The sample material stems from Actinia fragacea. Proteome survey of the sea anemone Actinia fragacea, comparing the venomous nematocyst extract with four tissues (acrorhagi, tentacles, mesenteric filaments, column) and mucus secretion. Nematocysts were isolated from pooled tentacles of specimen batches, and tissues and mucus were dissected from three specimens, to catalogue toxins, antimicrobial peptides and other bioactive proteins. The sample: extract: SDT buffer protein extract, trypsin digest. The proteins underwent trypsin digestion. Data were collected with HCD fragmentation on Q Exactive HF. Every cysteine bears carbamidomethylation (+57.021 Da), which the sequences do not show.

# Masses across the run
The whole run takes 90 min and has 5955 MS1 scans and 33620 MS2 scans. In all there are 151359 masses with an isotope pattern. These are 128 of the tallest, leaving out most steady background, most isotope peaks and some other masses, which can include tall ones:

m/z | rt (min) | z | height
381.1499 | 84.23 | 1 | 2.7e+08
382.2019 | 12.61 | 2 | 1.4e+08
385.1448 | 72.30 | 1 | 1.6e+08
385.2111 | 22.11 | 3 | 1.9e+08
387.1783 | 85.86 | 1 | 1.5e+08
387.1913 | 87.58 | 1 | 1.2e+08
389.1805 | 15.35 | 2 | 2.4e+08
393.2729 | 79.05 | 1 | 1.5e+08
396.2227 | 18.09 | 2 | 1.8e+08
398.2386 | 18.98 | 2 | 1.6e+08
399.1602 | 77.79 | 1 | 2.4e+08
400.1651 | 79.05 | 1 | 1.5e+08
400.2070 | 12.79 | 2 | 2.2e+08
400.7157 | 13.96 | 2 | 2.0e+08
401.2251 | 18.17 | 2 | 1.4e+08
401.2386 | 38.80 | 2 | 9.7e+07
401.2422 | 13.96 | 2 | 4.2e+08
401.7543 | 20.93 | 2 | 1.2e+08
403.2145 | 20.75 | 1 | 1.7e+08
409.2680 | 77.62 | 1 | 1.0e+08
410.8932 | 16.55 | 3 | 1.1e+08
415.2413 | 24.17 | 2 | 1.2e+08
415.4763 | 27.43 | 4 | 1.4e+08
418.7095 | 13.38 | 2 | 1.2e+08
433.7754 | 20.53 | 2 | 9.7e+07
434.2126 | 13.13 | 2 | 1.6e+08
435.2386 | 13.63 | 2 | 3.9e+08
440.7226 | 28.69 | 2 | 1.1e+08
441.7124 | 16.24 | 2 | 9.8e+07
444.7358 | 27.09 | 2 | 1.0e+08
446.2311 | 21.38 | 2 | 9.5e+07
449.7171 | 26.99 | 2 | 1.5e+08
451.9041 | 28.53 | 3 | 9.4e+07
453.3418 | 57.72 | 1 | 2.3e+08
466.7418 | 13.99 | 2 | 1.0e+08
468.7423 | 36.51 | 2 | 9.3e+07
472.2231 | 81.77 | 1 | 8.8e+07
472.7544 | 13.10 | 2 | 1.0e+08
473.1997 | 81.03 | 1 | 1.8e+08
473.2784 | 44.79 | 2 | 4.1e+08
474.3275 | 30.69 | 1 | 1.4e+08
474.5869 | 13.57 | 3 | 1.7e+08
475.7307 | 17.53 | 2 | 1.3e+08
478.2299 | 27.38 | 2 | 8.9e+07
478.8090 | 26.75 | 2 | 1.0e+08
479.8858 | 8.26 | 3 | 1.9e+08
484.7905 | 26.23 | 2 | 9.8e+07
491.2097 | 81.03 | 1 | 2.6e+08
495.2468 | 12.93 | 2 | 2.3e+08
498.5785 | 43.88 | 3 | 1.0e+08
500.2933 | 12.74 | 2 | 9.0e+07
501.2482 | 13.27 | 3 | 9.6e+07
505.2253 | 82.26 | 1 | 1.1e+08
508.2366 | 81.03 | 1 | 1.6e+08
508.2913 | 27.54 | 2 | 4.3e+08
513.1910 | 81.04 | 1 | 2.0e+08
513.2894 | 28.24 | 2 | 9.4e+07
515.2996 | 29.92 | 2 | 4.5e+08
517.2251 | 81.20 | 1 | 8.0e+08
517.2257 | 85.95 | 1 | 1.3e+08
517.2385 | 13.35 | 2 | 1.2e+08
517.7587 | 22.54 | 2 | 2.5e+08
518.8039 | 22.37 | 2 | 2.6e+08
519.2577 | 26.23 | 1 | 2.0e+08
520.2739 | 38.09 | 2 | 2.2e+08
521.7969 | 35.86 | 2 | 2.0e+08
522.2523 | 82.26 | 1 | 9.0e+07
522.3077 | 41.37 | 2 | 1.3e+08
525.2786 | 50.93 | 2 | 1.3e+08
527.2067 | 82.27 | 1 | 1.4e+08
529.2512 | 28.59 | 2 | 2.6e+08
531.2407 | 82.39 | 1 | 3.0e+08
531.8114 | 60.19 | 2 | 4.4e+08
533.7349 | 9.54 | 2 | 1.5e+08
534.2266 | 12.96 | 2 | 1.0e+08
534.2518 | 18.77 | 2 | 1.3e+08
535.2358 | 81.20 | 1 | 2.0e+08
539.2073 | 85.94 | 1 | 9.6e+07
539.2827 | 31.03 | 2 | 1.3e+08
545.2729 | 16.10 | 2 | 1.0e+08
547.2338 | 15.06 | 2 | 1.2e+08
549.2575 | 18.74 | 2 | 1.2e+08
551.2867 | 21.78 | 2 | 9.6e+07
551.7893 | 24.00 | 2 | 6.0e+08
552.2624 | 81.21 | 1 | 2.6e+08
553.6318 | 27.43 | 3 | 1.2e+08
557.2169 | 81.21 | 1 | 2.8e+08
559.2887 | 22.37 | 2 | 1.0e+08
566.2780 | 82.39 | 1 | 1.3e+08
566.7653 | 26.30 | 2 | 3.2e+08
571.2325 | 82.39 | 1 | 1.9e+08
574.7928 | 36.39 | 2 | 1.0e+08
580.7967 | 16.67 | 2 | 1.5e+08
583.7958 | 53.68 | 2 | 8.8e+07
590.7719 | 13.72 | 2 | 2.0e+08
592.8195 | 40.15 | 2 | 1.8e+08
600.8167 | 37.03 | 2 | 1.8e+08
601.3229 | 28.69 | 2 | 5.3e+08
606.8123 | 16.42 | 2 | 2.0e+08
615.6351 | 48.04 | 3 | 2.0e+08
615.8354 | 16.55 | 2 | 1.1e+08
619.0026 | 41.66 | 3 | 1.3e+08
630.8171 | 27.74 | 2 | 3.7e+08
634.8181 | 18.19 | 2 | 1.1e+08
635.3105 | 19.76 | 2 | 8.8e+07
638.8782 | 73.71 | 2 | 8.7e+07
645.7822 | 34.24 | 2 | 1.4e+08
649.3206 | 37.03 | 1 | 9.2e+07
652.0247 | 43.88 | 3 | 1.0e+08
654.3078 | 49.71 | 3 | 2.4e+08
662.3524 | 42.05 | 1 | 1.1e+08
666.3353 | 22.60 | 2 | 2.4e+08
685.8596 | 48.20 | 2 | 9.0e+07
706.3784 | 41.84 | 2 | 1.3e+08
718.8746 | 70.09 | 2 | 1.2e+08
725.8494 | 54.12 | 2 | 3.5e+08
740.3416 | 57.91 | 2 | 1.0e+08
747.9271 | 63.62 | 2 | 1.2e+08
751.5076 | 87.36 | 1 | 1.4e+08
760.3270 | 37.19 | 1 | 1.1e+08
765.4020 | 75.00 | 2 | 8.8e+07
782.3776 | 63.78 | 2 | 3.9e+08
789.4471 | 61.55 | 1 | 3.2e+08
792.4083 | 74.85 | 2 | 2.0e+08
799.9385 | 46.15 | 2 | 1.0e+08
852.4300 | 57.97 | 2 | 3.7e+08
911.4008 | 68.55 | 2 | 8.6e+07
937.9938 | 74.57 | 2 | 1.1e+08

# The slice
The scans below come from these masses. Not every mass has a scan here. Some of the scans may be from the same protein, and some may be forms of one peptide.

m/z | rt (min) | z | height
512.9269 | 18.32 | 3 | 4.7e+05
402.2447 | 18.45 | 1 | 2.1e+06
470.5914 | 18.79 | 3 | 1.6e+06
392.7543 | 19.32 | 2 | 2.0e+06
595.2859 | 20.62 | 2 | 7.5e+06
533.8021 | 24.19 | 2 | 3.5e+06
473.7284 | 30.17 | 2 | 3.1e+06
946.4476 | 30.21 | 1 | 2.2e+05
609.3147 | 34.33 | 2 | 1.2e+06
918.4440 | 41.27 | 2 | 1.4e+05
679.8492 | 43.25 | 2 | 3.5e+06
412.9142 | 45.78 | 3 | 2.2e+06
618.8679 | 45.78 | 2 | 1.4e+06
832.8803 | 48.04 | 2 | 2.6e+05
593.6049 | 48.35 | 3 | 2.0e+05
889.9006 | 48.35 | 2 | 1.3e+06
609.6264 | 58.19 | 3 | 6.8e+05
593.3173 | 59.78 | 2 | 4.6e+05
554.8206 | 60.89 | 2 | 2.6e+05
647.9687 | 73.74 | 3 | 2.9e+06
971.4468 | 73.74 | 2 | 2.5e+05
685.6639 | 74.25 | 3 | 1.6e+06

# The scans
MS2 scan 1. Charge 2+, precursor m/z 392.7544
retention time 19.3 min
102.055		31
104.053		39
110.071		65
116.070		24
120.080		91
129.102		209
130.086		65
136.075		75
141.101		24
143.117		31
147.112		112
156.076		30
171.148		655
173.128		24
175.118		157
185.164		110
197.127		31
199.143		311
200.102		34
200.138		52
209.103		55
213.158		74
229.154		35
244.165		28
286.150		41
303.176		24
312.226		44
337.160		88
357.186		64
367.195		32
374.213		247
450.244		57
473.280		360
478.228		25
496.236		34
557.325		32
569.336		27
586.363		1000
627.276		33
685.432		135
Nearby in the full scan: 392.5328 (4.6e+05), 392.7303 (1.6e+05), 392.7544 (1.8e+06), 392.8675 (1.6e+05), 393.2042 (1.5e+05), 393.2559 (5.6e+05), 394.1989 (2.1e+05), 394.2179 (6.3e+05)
Best match: VVLVAQR (very high)
Peak labels: 171.148 (a2), 175.118 (y1), 185.164 (int. VL-CO), 199.143 (b2), 200.102 (int. AQ), 213.158 (int. VL), 286.150 (y2-NH3), 303.176 (y2), 312.226 (b3), 357.186 (y3-NH3), 374.213 (y3), 473.280 (y4), 569.336 (y5-NH3), 586.363 (y5), 685.432 (y6)

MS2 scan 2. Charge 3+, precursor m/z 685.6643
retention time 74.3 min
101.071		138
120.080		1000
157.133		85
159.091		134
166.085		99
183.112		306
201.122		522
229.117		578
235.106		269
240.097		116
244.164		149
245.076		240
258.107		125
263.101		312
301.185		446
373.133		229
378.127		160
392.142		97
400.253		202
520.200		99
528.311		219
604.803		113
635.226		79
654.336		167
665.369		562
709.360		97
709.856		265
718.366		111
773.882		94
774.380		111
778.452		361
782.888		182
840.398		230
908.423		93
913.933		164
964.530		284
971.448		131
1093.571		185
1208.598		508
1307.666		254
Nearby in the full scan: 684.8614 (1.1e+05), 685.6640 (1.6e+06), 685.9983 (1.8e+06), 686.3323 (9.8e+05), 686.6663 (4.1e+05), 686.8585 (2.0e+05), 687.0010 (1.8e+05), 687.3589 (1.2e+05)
Best match: LDFDEQVDEWLHQVGPK (very high)
Peak labels: 101.071 (Q immonium), 120.080 (F immonium), 159.091 (W immonium), 201.122 (a2), 229.117 (b2), 235.106 (int. DF-CO), 240.097 (int. EQ-H2O), 244.164 (y2), 245.076 (int. DE), 258.107 (int. EQ), 263.101 (int. DF), 301.185 (y3), 373.133 (int. DEQ), 378.127 (int. DFD), 392.142 (int. FDE), 400.253 (y4), 520.200 (int. FDEQ), 528.311 (y5), 604.803 (y10(2+)), 654.336 (y11(2+)), 665.369 (y6), 709.360 (y12-H2O(2+)), 709.856 (y12-NH3(2+)), 718.366 (y12(2+)), 773.882 (y13-H2O(2+)), 774.380 (y13-NH3(2+)), 778.452 (y7), 782.888 (y13(2+)), 840.398 (y14(2+)), 913.933 (y15(2+)), 964.530 (y8), 971.448 (y16(2+)), 1093.571 (y9), 1208.598 (y10), 1307.666 (y11)

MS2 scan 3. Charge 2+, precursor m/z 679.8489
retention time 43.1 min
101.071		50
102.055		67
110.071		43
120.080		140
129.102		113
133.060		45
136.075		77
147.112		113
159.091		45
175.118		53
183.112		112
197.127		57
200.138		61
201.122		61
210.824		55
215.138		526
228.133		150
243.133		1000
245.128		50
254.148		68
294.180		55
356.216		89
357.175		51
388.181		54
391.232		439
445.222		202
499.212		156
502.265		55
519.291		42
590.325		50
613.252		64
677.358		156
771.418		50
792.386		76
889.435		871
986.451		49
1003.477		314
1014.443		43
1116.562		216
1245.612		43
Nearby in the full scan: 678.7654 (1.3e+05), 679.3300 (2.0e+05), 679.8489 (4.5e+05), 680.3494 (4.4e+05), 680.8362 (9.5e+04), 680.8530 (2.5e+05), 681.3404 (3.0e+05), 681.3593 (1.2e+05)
Best match: IEINPDSAQPFK (very high)
Peak labels: 101.071 (Q immonium), 102.055 (E immonium), 120.080 (F immonium), 129.102 (y1-H2O), 147.112 (y1), 200.138 (int. IN-CO), 215.138 (a2), 228.133 (int. IN), 243.133 (b2), 245.128 (int. PF), 294.180 (y2), 356.216 (b3), 357.175 (int. EIN), 388.181 (y7-NH3(2+)), 391.232 (y3), 445.222 (y8(2+)), 499.212 (int. PDSAQ), 502.265 (y4-NH3), 519.291 (y4), 590.325 (y5), 677.358 (y6), 792.386 (y7), 889.435 (y8), 986.451 (y9-NH3), 1003.477 (y9), 1116.562 (y10), 1245.612 (y11)

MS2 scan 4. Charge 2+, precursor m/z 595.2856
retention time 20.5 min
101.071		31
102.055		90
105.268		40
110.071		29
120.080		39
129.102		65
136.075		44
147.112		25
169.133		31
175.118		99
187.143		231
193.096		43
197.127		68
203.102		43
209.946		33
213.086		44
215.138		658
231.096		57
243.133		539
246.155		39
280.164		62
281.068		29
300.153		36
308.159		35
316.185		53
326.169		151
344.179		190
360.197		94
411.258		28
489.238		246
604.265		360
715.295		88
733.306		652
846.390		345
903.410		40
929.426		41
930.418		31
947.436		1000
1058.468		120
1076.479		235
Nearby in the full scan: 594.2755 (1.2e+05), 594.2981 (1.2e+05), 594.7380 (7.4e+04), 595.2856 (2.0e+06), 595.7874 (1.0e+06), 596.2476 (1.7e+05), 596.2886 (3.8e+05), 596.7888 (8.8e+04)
Best match: no confident match

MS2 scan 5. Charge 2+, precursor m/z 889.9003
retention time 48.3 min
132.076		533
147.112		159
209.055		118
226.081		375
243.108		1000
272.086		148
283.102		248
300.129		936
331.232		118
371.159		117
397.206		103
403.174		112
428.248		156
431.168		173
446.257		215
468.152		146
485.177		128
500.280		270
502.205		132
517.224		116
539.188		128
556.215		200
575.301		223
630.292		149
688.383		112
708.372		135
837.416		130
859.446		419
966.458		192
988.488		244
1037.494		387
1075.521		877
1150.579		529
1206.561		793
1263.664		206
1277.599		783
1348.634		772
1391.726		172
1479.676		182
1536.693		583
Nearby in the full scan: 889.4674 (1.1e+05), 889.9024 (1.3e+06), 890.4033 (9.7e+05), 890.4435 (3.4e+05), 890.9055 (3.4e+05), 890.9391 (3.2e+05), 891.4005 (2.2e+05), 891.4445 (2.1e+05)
Best match: NQGMAAMSEGNLEDAIK (very high)
Peak labels: 147.112 (y1), 226.081 (b2-NH3), 243.108 (b2), 283.102 (b3-NH3), 300.129 (b3), 331.232 (y3), 403.174 (a4), 428.248 (y4-H2O), 431.168 (b4), 446.257 (y4), 485.177 (b5-NH3), 502.205 (b5), 556.215 (b6-NH3), 575.301 (y5), 630.292 (y12-H2O(2+)), 688.383 (y6), 859.446 (y8), 988.488 (y9), 1075.521 (y10), 1206.561 (y11), 1277.599 (y12), 1348.634 (y13), 1479.676 (y14), 1536.693 (y15)
Probable co-eluting peptide: DSSVQILAEEAHPLDR/2 at m/z 890.44, with 500.280 (y4), 517.224 (b5), 708.372 (y6), 837.416 (y7), 966.458 (y8), 1037.494 (y9), 1150.579 (y10), 1263.664 (y11), 1391.726 (y12)

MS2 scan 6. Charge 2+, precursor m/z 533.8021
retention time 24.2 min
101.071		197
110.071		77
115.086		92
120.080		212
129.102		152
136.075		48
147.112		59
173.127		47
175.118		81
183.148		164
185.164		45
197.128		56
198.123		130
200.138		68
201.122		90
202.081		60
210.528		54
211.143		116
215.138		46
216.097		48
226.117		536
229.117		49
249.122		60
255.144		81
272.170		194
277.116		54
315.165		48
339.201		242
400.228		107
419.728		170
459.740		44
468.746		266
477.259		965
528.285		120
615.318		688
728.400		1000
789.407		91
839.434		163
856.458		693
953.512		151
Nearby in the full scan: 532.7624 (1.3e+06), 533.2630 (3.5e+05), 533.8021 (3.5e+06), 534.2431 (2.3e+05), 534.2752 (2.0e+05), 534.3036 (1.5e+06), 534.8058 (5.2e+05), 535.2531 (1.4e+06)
Best match: unknown

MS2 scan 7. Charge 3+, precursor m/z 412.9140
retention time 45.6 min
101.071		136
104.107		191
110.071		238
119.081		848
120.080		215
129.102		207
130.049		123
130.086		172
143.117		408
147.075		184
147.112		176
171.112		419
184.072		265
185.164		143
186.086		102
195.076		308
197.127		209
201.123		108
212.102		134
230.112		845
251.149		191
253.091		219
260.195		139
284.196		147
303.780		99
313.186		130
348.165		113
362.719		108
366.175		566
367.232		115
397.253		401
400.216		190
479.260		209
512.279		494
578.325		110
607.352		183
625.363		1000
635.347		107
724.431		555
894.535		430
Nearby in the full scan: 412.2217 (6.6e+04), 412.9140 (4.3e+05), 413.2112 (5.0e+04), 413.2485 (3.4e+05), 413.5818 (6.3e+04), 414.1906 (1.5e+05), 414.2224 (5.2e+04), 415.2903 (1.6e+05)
Best match: TQIGLVLDHLK (very high)
Peak labels: 101.071 (Q immonium), 110.071 (H immonium), 129.102 (y1-H2O), 130.086 (y1-NH3), 143.117 (int. IG-CO), 147.112 (y1), 171.112 (int. IG), 212.102 (b2-H2O), 230.112 (b2), 251.149 (int. HL), 253.091 (int. DH), 260.195 (y2), 284.196 (int. IGL), 313.186 (y5(2+)), 362.719 (y6(2+)), 366.175 (int. LDH), 397.253 (y3), 400.216 (b4), 479.260 (int. LDHL), 512.279 (y4), 607.352 (y5-H2O), 625.363 (y5), 724.431 (y6), 894.535 (y8)

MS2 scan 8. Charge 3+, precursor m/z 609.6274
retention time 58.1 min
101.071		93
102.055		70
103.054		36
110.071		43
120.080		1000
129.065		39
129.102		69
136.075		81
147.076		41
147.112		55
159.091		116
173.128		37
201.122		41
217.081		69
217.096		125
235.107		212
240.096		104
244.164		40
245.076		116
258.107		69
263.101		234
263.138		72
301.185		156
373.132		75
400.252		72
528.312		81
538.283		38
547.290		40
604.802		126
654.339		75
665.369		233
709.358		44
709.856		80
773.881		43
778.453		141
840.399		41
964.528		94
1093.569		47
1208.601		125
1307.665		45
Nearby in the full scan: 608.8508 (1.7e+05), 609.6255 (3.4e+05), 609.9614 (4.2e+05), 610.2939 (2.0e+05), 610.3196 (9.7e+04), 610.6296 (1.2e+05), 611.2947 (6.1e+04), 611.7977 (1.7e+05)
Relative to scan 2, this peptide measures about 228.11 Da lighter. Shared peaks include that scan's y7, y8, y9, y10, y10(2+), y11, y11(2+) and y14(2+).
Best match: FDEQVDEWLHQVGPK (very high)
Peak labels: 101.071 (Q immonium), 102.055 (E immonium), 110.071 (H immonium), 120.080 (F immonium), 129.102 (y1-H2O), 147.112 (y1), 159.091 (W immonium), 217.081 (int. DE-CO), 235.107 (a2), 240.096 (int. EQ-H2O), 244.164 (y2), 245.076 (int. DE), 258.107 (int. EQ), 263.101 (b2), 301.185 (y3), 373.132 (int. DEQ), 400.252 (y4), 528.312 (y5), 538.283 (y9-H2O(2+)), 547.290 (y9(2+)), 604.802 (y10(2+)), 654.339 (y11(2+)), 665.369 (y6), 709.358 (y12-H2O(2+)), 709.856 (y12-NH3(2+)), 773.881 (y13-H2O(2+)), 778.453 (y7), 840.399 (y14(2+)), 964.528 (y8), 1093.569 (y9), 1208.601 (y10), 1307.665 (y11)

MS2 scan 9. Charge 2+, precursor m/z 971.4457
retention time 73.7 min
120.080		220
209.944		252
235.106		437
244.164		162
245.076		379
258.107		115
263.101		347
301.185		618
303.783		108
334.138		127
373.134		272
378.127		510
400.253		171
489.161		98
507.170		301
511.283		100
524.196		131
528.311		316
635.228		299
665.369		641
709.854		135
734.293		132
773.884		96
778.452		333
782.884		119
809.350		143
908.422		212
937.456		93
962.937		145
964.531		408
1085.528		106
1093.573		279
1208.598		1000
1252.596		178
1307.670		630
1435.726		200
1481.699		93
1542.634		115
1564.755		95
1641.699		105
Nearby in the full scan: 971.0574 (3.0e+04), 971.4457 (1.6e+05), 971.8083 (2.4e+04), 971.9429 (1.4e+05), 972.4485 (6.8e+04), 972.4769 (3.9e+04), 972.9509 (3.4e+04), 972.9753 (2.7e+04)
Against scan 2, the neutral mass is about 113.09 Da lighter. Recurring here: scan 2's y5, y6, y7, y8, y9, y10, y11 and y13(2+).
Best match: DFDEQVDEWLHQVGPK (very high)
Peak labels: 120.080 (F immonium), 235.106 (a2), 244.164 (y2), 245.076 (int. DE), 258.107 (int. EQ), 263.101 (b2), 301.185 (y3), 373.134 (int. DEQ), 378.127 (b3), 400.253 (y4), 489.161 (b4-H2O), 507.170 (b4), 511.283 (y5-NH3), 528.311 (y5), 635.228 (b5), 665.369 (y6), 709.854 (y12-NH3(2+)), 734.293 (b6), 773.884 (y13-H2O(2+)), 778.452 (y7), 782.884 (y13(2+)), 962.937 (precursor-NH3(2+)), 964.531 (y8), 1093.573 (y9), 1208.598 (y10), 1307.670 (y11), 1435.726 (y12), 1542.634 (b12), 1564.755 (y13), 1641.699 (b13)

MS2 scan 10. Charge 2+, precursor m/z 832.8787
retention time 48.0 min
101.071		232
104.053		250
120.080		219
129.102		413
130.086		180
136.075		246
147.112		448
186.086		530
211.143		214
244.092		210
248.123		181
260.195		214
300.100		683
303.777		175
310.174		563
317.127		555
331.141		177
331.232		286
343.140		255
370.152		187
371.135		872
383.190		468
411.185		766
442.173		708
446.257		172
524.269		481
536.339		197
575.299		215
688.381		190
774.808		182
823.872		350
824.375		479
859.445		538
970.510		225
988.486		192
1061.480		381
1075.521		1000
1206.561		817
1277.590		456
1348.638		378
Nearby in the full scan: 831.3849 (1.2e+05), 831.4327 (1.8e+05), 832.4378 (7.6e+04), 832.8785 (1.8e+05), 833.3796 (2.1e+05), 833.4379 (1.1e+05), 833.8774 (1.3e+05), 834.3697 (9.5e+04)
Against scan 5, the neutral mass is about 114.04 Da lighter. The peaks in common include that scan's y5, y6, y8, y9, y10, y11, y12 and y13. Moved by the same mass: scan 5's b3 to 186.086 (b2 here), b4 to 317.127 (b3 here).
Best match: QGMAAMSEGNLEDAIK (very high)
Peak labels: 101.071 (a1), 104.053 (M immonium), 129.102 (y1-H2O), 130.086 (y1-NH3), 147.112 (y1), 186.086 (b2), 260.195 (y2), 300.100 (b3-NH3), 317.127 (b3), 331.141 (int. GMAA), 331.232 (y3), 370.152 (b4-H2O), 371.135 (b4-NH3), 442.173 (b5-NH3), 446.257 (y4), 575.299 (y5), 688.381 (y6), 823.872 (precursor-H2O(2+)), 824.375 (precursor-NH3(2+)), 859.445 (y8), 988.486 (y9), 1075.521 (y10), 1206.561 (y11), 1277.590 (y12), 1348.638 (y13)

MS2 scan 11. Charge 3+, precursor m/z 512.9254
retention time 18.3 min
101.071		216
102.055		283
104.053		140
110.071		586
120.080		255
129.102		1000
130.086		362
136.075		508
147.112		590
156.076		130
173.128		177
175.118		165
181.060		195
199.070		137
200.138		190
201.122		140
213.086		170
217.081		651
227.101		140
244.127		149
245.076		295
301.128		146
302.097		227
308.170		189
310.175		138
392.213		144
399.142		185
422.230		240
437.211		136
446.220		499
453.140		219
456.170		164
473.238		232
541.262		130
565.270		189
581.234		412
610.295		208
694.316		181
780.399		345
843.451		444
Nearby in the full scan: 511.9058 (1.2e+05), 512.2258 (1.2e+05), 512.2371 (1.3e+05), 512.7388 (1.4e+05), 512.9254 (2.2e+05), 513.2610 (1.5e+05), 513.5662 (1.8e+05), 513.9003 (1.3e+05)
Best match: KCEYLPENDLKK (low)
Peak labels: 102.055 (E immonium), 129.102 (y1-H2O), 130.086 (y1-NH3), 136.075 (Y immonium), 147.112 (y1), 422.230 (y7(2+)), 453.140 (int. CEY), 456.170 (int. PEND), 581.234 (b4), 694.316 (b5), 843.451 (y7)

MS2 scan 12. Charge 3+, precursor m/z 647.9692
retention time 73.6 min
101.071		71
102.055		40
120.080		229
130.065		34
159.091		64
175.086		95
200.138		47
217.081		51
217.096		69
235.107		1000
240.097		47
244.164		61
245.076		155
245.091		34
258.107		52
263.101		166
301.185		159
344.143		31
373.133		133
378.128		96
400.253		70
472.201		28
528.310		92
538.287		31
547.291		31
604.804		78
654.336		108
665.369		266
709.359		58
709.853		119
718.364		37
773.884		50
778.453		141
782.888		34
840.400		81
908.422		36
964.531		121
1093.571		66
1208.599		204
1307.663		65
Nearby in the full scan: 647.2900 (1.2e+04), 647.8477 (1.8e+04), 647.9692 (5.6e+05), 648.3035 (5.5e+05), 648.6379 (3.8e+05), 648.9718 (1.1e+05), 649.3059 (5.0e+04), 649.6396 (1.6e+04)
Same neutral mass as scan 9, in a different charge state and at about the same time. Shared peaks include that scan's y5, y6, y7, y8, y9, y10, y11 and y13(2+).
Best match: DFDEQVDEWLHQVGPK (very high)
Peak labels: 101.071 (Q immonium), 102.055 (E immonium), 120.080 (F immonium), 159.091 (W immonium), 217.081 (int. DE-CO), 235.107 (a2), 240.097 (int. EQ-H2O), 244.164 (y2), 245.076 (int. DE), 245.091 (b2-H2O), 258.107 (int. EQ), 263.101 (b2), 301.185 (y3), 344.143 (int. VDE), 373.133 (int. DEQ), 378.128 (b3), 400.253 (y4), 472.201 (int. DEQV), 528.310 (y5), 538.287 (y9-H2O(2+)), 547.291 (y9(2+)), 604.804 (y10(2+)), 654.336 (y11(2+)), 665.369 (y6), 709.359 (y12-H2O(2+)), 709.853 (y12-NH3(2+)), 718.364 (y12(2+)), 773.884 (y13-H2O(2+)), 778.453 (y7), 782.888 (y13(2+)), 840.400 (y14(2+)), 964.531 (y8), 1093.571 (y9), 1208.599 (y10), 1307.663 (y11)

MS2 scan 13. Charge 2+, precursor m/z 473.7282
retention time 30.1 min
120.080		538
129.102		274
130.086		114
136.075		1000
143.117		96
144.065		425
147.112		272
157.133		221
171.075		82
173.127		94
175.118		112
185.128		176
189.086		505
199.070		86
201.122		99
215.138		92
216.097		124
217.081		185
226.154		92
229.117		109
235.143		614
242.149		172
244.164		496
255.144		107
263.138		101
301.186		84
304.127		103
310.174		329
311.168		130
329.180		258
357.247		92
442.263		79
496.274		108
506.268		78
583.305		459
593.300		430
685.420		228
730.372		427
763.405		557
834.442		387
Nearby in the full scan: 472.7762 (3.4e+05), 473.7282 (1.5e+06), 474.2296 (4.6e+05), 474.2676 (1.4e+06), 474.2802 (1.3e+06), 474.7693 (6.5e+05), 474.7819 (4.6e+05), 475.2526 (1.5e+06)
Best match: DTFSSVYK (very high)
Peak labels: 120.080 (F immonium), 129.102 (y1-H2O), 130.086 (y1-NH3), 136.075 (Y immonium), 147.112 (y1), 189.086 (a2), 199.070 (b2-H2O), 217.081 (b2), 235.143 (int. VY-CO), 263.138 (int. VY), 310.174 (y2), 496.274 (y4), 583.305 (y5), 730.372 (y6)

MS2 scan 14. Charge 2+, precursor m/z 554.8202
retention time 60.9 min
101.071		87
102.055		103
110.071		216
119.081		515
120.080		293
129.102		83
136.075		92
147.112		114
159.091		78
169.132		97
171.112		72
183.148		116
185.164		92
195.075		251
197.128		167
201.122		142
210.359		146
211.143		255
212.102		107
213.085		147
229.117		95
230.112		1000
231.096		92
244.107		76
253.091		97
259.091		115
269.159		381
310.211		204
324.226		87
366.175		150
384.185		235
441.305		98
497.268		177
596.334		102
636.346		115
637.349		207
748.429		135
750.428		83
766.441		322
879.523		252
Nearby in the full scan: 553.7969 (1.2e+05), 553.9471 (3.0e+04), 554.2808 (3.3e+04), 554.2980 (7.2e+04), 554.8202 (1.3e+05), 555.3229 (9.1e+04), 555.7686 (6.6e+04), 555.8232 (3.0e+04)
Relative to scan 7, the neutral mass is about 128.09 Da lighter. The peaks in common include scan 7's b2. Shifted by that mass: that scan's y3 to 269.159 (y2 here), y4 to 384.185 (y3 here), y5 to 497.268 (y4 here), y6 to 596.334 (y5 here), y8 to 766.441 (y7 here).
Best match: TQIGLVLDHL (very high)
Peak labels: 101.071 (Q immonium), 110.071 (H immonium), 171.112 (int. IG), 201.122 (int. LD-CO), 212.102 (b2-H2O), 213.085 (b2-NH3), 229.117 (int. LD), 230.112 (b2), 253.091 (int. DH), 269.159 (y2), 366.175 (y3-H2O), 384.185 (y3), 497.268 (y4), 596.334 (y5), 748.429 (y7-H2O), 766.441 (y7), 879.523 (y8)

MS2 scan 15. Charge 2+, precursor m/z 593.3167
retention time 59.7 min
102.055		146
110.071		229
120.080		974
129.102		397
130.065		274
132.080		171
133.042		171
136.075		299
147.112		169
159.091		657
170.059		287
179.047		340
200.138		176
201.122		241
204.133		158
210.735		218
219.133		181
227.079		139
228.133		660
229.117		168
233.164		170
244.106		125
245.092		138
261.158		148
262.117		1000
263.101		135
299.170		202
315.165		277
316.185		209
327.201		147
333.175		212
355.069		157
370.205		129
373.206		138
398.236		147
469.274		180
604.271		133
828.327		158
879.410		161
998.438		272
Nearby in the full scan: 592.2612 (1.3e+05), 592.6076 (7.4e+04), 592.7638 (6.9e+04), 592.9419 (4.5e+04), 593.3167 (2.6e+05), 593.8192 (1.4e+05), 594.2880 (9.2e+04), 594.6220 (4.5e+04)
Best match: GGIVAAICAGPTV (very high)
Peak labels: 133.042 (C(cam) immonium), 200.138 (a3), 201.122 (y2-H2O), 219.133 (y2), 228.133 (b3), 316.185 (y3), 327.201 (b4), 373.206 (y4), 398.236 (b5), 469.274 (b6), 604.271 (y6)

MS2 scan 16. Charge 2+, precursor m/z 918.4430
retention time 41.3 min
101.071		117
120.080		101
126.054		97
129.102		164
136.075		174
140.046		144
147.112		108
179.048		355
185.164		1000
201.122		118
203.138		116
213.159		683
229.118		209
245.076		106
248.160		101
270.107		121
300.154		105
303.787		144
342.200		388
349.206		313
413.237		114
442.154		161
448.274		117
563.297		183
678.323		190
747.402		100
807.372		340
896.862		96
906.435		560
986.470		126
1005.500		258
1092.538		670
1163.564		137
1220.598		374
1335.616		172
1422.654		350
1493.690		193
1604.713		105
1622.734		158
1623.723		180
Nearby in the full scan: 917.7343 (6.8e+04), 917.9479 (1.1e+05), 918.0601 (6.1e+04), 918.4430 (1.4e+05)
Best match: unassigned

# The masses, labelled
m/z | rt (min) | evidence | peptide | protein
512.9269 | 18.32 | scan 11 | KCEYLPENDLKK (uncertain) | Serine/threonine-protein phosphatase (A0A6P8HAA7), if the peptide is right
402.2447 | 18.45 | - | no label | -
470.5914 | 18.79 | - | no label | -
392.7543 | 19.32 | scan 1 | VVLVAQR | 40S ribosomal protein S7 (A0A6P8HXZ5)
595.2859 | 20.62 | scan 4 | no label | -
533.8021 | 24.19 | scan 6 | no label | -
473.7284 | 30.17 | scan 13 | DTFSSVYK | 40S ribosomal protein S7 (A0A6P8HXZ5)
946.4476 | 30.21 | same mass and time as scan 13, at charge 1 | DTFSSVYK | 40S ribosomal protein S7 (A0A6P8HXZ5)
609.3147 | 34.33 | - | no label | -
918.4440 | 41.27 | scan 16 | no label | -
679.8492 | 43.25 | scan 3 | IEINPDSAQPFK | Hsc70-interacting protein-like isoform X1 (A0A6P8H644)
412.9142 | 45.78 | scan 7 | TQIGLVLDHLK | Prefoldin subunit 2-like (A0A6P8HEP8)
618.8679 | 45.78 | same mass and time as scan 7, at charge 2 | TQIGLVLDHLK | Prefoldin subunit 2-like (A0A6P8HEP8)
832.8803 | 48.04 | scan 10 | QGMAAMSEGNLEDAIK | Hsc70-interacting protein-like isoform X1 (A0A6P8H644)
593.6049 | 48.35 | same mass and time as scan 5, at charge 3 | NQGMAAMSEGNLEDAIK | Hsc70-interacting protein-like isoform X1 (A0A6P8H644)
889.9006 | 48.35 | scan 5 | NQGMAAMSEGNLEDAIK | Hsc70-interacting protein-like isoform X1 (A0A6P8H644)
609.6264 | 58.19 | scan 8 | FDEQVDEWLHQVGPK | Hsc70-interacting protein-like isoform X1 (A0A6P8H644)
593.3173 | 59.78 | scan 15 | GGIVAAICAGPTV | Protein/nucleic acid deglycase DJ-1-like (A0A6P8J3W3)
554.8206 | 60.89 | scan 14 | TQIGLVLDHL | Prefoldin subunit 2-like (A0A6P8HEP8)
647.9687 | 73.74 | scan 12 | DFDEQVDEWLHQVGPK | Hsc70-interacting protein-like isoform X1 (A0A6P8H644)
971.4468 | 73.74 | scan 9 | DFDEQVDEWLHQVGPK | Hsc70-interacting protein-like isoform X1 (A0A6P8H644)
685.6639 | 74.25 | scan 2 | LDFDEQVDEWLHQVGPK | Hsc70-interacting protein-like isoform X1 (A0A6P8H644)

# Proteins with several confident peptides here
- Scans 1 and 13: 2 peptides of 40S ribosomal protein S7 (LOC116296372, A0A6P8HXZ5, Actinia tenebrosa). These scans cover residues 91-97 and 169-176 of its 191 residues.
- Scans 2, 3, 5, 8, 9, 10 and 12: 6 peptides of Hsc70-interacting protein-like isoform X1 (LOC116288312, A0A6P8H644, Actinia tenebrosa). These scans cover residues 129-145, 185-196 and 221-237 of its 465 residues.
- Scans 7 and 14: 2 peptides of Prefoldin subunit 2-like (LOC116291825, A0A6P8HEP8, Actinia tenebrosa). These scans cover residues 90-100 of its 151 residues.